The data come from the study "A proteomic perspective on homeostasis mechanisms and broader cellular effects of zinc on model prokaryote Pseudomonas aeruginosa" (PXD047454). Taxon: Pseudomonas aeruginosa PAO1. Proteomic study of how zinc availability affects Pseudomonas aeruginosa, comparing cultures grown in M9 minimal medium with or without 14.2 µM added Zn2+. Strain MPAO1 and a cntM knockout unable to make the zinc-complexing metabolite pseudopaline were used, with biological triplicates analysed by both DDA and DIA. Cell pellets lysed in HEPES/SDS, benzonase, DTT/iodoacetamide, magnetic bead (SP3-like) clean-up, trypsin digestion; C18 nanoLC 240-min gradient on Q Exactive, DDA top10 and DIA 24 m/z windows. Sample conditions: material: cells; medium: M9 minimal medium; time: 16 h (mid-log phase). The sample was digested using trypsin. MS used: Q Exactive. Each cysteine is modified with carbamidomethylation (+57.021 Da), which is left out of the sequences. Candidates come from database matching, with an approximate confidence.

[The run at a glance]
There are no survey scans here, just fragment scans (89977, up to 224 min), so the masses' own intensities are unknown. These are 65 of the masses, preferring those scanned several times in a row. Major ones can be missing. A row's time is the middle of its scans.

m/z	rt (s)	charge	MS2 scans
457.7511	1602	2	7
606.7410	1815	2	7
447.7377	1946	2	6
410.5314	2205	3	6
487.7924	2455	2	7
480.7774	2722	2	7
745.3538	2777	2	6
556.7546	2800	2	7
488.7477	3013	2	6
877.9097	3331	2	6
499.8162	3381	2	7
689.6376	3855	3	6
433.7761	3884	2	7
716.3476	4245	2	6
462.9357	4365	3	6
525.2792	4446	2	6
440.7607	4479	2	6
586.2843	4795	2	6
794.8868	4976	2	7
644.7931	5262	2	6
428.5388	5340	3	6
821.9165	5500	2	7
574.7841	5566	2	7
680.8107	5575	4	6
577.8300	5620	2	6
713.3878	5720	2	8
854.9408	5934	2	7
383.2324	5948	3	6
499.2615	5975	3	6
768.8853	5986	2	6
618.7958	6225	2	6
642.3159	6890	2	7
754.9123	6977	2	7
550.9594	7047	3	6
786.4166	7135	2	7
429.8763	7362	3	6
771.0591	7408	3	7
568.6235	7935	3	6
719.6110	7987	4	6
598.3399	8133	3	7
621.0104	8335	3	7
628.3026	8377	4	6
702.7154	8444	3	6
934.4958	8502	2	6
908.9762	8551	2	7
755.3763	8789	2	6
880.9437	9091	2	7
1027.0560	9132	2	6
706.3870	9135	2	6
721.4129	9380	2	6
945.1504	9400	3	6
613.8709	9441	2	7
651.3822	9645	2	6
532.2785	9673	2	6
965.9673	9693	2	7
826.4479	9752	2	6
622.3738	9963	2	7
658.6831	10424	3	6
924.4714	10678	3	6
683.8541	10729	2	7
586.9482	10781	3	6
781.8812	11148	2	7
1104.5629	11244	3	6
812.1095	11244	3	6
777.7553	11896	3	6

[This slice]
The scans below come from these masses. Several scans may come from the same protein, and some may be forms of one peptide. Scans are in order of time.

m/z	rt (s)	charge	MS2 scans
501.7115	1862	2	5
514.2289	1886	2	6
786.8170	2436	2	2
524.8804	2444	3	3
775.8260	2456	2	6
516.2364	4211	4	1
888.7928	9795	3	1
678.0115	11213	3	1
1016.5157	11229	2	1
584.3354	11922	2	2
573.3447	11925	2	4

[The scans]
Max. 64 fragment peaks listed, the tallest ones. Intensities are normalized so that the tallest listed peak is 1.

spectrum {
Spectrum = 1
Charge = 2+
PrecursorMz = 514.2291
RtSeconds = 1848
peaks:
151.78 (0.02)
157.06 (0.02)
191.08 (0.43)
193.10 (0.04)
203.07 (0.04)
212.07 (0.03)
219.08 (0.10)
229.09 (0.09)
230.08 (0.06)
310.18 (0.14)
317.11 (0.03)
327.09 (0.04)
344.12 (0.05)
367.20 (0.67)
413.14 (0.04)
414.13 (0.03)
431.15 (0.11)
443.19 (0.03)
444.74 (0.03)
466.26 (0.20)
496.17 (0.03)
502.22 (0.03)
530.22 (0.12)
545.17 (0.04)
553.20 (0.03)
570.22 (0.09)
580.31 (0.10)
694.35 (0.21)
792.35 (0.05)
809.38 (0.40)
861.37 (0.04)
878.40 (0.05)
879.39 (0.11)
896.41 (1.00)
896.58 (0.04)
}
Top hit: MSDNNVGYK
Posterior probability: 99%
Source protein: Porin D (oprD, P32722)
Fragment annotation:
191.08	a2
203.07	internal-SD
219.08	b2
229.09	internal-NN
230.08	internal-DN
310.18	y2
317.11	internal-SDN
344.12	internal-DNN
367.20	y3
431.15	internal-SDNN
443.19	internal-DNNV
466.26	y4
545.17	b5-NH3
580.31	y5
694.35	y6
792.35	y7-NH3
809.38	y7
878.40	y8-H2O
879.39	y8-NH3
896.41	y8

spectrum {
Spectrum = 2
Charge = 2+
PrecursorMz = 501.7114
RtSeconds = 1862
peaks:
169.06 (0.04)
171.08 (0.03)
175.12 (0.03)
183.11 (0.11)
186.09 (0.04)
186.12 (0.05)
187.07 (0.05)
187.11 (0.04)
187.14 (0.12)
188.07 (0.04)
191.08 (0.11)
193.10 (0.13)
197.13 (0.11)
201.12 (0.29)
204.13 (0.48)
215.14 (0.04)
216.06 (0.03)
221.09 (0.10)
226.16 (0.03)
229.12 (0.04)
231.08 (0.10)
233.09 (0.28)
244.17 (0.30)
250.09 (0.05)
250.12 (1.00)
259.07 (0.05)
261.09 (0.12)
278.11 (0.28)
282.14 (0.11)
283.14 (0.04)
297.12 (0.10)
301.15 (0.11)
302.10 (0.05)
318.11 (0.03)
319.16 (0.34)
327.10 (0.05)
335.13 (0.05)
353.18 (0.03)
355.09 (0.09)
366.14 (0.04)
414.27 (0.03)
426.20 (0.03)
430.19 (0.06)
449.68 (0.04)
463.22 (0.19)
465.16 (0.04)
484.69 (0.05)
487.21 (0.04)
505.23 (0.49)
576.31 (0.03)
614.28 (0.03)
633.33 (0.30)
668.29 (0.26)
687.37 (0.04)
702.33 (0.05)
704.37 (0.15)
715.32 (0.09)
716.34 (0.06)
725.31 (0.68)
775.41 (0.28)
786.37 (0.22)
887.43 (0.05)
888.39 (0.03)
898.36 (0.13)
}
Top hit: NYGYGEDGK
Posterior probability: 99%
Source protein: Porin D (oprD, P32722)
Fragment annotation:
169.06	internal-GE-H2O
186.12	y2-H2O
187.07	internal-GE
187.11	y2-NH3
193.10	internal-YG-CO
204.13	y2
221.09	internal-YG
250.12	a2
261.09	b2-NH3
278.11	b2
301.15	y3-H2O
302.10	internal-GED
318.11	b3-NH3
319.16	y3
335.13	b3
430.19	y4-H2O
465.16	internal-YGED
487.21	y5-H2O
505.23	y5
668.29	y6
725.31	y7

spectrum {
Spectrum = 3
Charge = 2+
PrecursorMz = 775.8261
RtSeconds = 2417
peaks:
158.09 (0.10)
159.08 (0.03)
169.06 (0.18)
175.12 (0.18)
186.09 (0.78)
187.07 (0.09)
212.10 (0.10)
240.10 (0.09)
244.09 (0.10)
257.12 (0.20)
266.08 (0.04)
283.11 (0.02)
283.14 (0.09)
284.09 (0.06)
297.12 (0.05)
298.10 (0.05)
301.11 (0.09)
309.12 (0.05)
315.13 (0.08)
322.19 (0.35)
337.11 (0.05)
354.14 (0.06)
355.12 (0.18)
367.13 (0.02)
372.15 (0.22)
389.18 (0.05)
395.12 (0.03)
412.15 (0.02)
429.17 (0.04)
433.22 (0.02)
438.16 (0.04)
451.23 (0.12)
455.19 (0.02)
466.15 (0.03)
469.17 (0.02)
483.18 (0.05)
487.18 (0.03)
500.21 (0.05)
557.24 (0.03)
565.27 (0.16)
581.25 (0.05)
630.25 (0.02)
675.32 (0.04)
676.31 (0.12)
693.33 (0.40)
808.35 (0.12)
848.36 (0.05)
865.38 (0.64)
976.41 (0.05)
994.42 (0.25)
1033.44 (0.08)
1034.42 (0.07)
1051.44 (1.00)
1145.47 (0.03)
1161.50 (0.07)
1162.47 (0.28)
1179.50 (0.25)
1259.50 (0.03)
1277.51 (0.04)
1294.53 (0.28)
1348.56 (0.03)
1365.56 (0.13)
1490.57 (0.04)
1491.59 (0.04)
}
Top hit: ANADQGEGDQNEFR
Posterior probability: 99%
Source protein: Porin D (oprD, P32722)
Fragment annotation:
158.09	a2
159.08	internal-AD-CO
169.06	b2-NH3
175.12	y1
186.09	b2
187.07	internal-AD
240.10	b3-NH3
244.09	internal-DQ
257.12	b3
301.11	internal-NAD
315.13	internal-ADQ
322.19	y2
354.14	b4-H2O
355.12	b4-NH3
372.15	b4
429.17	internal-NADQ
433.22	y3-H2O
451.23	y3
483.18	b5-NH3
487.18	internal-DQNE
500.21	b5
557.24	b6
565.27	y4
675.32	y5-H2O
676.31	y5-NH3
693.33	y5
808.35	y6
848.36	y7-NH3
865.38	y7
976.41	y8-H2O
994.42	y8
1033.44	y9-H2O
1034.42	y9-NH3
1051.44	y9
1161.50	y10-H2O
1162.47	y10-NH3
1179.50	y10
1277.51	y11-NH3
1294.53	y11
1365.56	y12

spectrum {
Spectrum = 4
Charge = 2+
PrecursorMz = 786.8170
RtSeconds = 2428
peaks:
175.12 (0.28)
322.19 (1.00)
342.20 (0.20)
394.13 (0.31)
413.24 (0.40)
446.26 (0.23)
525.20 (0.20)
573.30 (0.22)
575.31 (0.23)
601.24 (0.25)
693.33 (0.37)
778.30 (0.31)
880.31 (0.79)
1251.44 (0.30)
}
Top hit: ANADQGEGDQNEFR with a sodium ion in place of a proton (+21.982 Da); the site is not settled
Posterior probability: 40%
Source protein: Porin D (oprD, P32722), if the peptide is right
Fragment annotation:
175.12	y1
322.19	y2
394.13	b4
693.33	y5
778.30	prec-NH3^2+
880.31	b9
1251.44	b12

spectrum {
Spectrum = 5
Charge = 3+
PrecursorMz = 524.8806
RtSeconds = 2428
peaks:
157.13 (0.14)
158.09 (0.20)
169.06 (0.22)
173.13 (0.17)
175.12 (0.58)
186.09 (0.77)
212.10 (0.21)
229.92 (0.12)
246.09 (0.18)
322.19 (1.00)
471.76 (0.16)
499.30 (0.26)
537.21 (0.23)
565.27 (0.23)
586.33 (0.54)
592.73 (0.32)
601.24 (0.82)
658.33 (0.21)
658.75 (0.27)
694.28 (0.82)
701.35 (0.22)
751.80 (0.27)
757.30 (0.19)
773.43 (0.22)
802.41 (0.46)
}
Relative to scan 3, the neutral mass is about 21.98 Da heavier. The peaks in common include scan 3's b2, y1, y2 and y4.
Top hit: ANADQGEGDQNEFR, carrying a sodium ion in place of a proton (+21.982 Da) at an undetermined site
Posterior probability: 90%
Source protein: Porin D (oprD, P32722)
Fragment annotation:
158.09	a2
169.06	b2-NH3
175.12	y1
186.09	b2
322.19	y2
537.21	y9^2+
565.27	y4
592.73	y10-NH3^2+
601.24	y10^2+
658.75	y11^2+
694.28	y12^2+

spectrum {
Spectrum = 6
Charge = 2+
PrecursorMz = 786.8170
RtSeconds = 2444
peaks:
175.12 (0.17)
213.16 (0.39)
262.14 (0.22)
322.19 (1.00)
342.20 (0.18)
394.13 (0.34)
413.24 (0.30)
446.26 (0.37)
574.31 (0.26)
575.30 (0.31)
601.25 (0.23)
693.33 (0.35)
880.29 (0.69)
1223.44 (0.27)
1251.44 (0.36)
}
Top hit: ANADQGEGDQNEFR with a sodium ion in place of a proton (+21.982 Da); the site is not settled
Posterior probability: 40%
Source protein: Porin D (oprD, P32722), if the peptide is right
Fragment annotation:
175.12	y1
322.19	y2
394.13	b4
693.33	y5
880.29	b9
1223.44	a12
1251.44	b12

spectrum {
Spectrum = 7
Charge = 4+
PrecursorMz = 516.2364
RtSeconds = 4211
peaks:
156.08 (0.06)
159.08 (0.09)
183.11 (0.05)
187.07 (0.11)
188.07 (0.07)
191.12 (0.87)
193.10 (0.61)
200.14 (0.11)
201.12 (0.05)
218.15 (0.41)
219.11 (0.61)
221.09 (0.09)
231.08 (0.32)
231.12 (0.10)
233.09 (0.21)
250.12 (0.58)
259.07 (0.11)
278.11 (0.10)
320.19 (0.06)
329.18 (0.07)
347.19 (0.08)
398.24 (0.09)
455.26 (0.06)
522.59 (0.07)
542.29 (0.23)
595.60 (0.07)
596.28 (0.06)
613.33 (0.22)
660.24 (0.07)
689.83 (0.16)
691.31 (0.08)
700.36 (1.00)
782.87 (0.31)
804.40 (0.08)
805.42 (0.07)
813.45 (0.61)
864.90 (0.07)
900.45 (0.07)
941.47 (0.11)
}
Top hit: NYGYGEDGKHHETNLEAK
Posterior probability: 90%
Source protein: Porin D (oprD, P32722)
Fragment annotation:
200.14	y2-H2O
201.12	y2-NH3
218.15	y2
250.12	a2
278.11	b2
329.18	y3-H2O
347.19	y3
782.87	y14^2+
941.47	y8
Another precursor seems to contribute: AFLSASGPGPK, charge 2, m/z 516.28; its peaks: b2 219.11, y4 398.24, y6 542.29, y7 613.33, y8 700.36, y9 813.45

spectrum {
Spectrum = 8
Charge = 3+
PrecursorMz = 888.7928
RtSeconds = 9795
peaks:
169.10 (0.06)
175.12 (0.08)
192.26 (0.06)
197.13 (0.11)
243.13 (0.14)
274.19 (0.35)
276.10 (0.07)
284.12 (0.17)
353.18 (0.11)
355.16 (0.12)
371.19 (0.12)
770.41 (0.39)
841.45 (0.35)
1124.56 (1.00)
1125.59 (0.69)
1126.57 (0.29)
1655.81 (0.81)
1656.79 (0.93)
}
Top hit: no peptide assigned

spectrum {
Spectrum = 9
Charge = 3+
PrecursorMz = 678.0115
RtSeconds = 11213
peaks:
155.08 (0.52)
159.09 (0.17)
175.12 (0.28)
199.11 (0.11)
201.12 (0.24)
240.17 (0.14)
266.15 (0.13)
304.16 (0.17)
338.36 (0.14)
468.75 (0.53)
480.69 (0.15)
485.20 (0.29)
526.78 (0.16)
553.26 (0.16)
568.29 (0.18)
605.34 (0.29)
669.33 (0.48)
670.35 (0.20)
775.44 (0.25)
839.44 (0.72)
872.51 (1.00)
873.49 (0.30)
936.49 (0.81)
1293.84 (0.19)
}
Top hit: YDLNLASYGVPGLTFM(ox)VR
Posterior probability: 90%
Source protein: Porin D (oprD, P32722)
Fragment annotation:
175.12	y1
468.75	y8^2+
568.29	y4
669.33	y5
775.44	y7-CH4SO
839.44	y7
936.49	y8

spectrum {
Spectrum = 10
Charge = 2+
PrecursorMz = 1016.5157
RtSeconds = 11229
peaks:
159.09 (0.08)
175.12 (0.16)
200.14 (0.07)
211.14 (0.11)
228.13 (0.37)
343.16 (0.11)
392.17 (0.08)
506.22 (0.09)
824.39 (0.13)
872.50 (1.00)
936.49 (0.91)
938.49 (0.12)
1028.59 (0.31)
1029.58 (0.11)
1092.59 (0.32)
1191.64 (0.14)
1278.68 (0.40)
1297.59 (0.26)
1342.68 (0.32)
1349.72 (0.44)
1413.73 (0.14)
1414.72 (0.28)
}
Top hit: YDLNLASYGVPGLTFM(ox)VR
Posterior probability: 90%
Source protein: Porin D (oprD, P32722)
Fragment annotation:
175.12	y1
343.16	internal-DLN
392.17	b3
506.22	b4
872.50	y8-CH4SO
936.49	y8
1028.59	y10-CH4SO
1092.59	y10
1191.64	y11-CH4SO
1278.68	y12-CH4SO
1342.68	y12
1349.72	y13-CH4SO
1413.73	y13

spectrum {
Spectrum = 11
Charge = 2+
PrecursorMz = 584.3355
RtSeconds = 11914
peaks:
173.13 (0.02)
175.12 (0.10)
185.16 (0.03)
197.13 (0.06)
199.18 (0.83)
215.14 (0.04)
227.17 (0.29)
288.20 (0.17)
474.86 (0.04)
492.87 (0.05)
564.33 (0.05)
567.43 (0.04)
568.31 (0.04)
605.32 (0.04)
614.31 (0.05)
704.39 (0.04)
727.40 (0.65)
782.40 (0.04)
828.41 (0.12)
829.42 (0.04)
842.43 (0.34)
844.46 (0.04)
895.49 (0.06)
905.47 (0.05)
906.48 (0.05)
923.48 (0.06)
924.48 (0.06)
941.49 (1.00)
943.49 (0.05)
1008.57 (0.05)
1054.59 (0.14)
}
Top hit: no confident match

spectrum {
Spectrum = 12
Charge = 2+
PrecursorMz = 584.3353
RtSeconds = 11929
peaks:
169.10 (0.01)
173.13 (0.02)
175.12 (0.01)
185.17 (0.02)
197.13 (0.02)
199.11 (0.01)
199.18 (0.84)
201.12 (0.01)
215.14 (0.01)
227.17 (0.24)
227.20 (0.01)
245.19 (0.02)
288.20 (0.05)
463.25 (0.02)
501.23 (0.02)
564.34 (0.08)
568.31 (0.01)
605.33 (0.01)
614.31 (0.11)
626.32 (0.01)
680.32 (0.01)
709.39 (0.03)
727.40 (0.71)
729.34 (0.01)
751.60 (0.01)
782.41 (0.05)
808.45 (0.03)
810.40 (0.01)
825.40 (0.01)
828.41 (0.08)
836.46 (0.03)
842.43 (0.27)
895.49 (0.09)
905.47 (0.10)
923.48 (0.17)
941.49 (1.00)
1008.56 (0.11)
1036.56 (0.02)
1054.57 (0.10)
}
Top hit: LIVDYPLSIL, carrying a sodium ion in place of a proton (+21.982 Da) at an undetermined site
Posterior probability: 90%
Source protein: Porin D (oprD, P32722)
Fragment annotation:
173.13	internal-LS-CO
199.18	a2
201.12	internal-LS
227.17	b2
245.19	y2
463.25	b4
626.32	b5
808.45	a7
836.46	b7
842.43	y7
895.49	a8
905.47	b8-H2O
923.48	b8
941.49	y8
1036.56	b9
1054.57	y9

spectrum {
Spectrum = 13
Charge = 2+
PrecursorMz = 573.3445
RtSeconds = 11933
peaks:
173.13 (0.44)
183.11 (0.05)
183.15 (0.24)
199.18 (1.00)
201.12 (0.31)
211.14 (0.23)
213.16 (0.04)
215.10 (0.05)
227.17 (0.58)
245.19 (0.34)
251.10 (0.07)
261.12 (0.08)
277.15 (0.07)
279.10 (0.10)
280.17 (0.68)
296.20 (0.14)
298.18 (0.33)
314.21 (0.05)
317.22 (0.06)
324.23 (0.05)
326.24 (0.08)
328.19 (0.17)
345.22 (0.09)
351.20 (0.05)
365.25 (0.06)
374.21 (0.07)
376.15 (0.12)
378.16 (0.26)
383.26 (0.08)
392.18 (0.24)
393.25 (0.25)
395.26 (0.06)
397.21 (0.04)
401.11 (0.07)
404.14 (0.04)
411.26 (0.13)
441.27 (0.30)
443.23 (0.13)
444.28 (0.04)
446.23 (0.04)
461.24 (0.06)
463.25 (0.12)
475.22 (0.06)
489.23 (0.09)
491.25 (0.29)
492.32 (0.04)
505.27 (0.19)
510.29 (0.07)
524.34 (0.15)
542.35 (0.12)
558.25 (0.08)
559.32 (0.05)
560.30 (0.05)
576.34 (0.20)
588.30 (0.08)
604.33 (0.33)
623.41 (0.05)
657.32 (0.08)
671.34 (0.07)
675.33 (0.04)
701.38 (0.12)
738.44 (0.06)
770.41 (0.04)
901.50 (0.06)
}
Relative to scan 12, the neutral mass is about 21.98 Da lighter. Shared peaks include scan 12's b2 and y2. Moved by the same mass: scan 12's b4 to 441.27, b5 to 604.33, b8 to 901.50.
Top hit: LIVDYPLSIL
Posterior probability: 99%
Source protein: Porin D (oprD, P32722)
Fragment annotation:
199.18	a2
227.17	b2
245.19	y2
280.17	internal-PLS-H2O
298.18	internal-PLS
314.21	y3-H2O
326.24	b3
328.19	internal-IVD
374.21	internal-YPL
376.15	internal-DYP
378.16	internal-VDY
411.26	internal-PLSI
441.27	b4
461.24	internal-YPLS
475.22	internal-VDYP
489.23	internal-DYPL
491.25	internal-IVDY
524.34	y5-H2O
542.35	y5
576.34	a5
604.33	b5
701.38	b6
901.50	b8

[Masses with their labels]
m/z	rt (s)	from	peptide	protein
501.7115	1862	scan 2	NYGYGEDGK	oprD
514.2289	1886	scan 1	MSDNNVGYK	oprD
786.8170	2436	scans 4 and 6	ANADQGEGDQNEFR with a sodium ion in place of a proton (+21.982 Da) (unlocalised) (only a guess)	oprD, if the peptide is right
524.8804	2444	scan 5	ANADQGEGDQNEFR and a sodium ion in place of a proton (+21.982 Da), position not fixed by the fragments	oprD
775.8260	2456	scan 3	ANADQGEGDQNEFR	oprD
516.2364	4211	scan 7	NYGYGEDGKHHETNLEAK	oprD
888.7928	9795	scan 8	unassigned	-
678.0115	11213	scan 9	YDLNLASYGVPGLTFM(ox)VR	oprD
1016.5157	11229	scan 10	YDLNLASYGVPGLTFM(ox)VR	oprD
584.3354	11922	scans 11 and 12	LIVDYPLSIL, carrying a sodium ion in place of a proton (+21.982 Da) at an undetermined site	oprD
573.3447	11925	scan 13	LIVDYPLSIL	oprD

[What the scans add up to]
- Scans 1, 2, 3, 5, 7, 9, 10, 12 and 13: 6 peptides of Porin D (oprD, P32722). These scans cover residues 343-360, 372-398 and 420-443 of its 443 residues. Scans 4 and 6 may belong here too.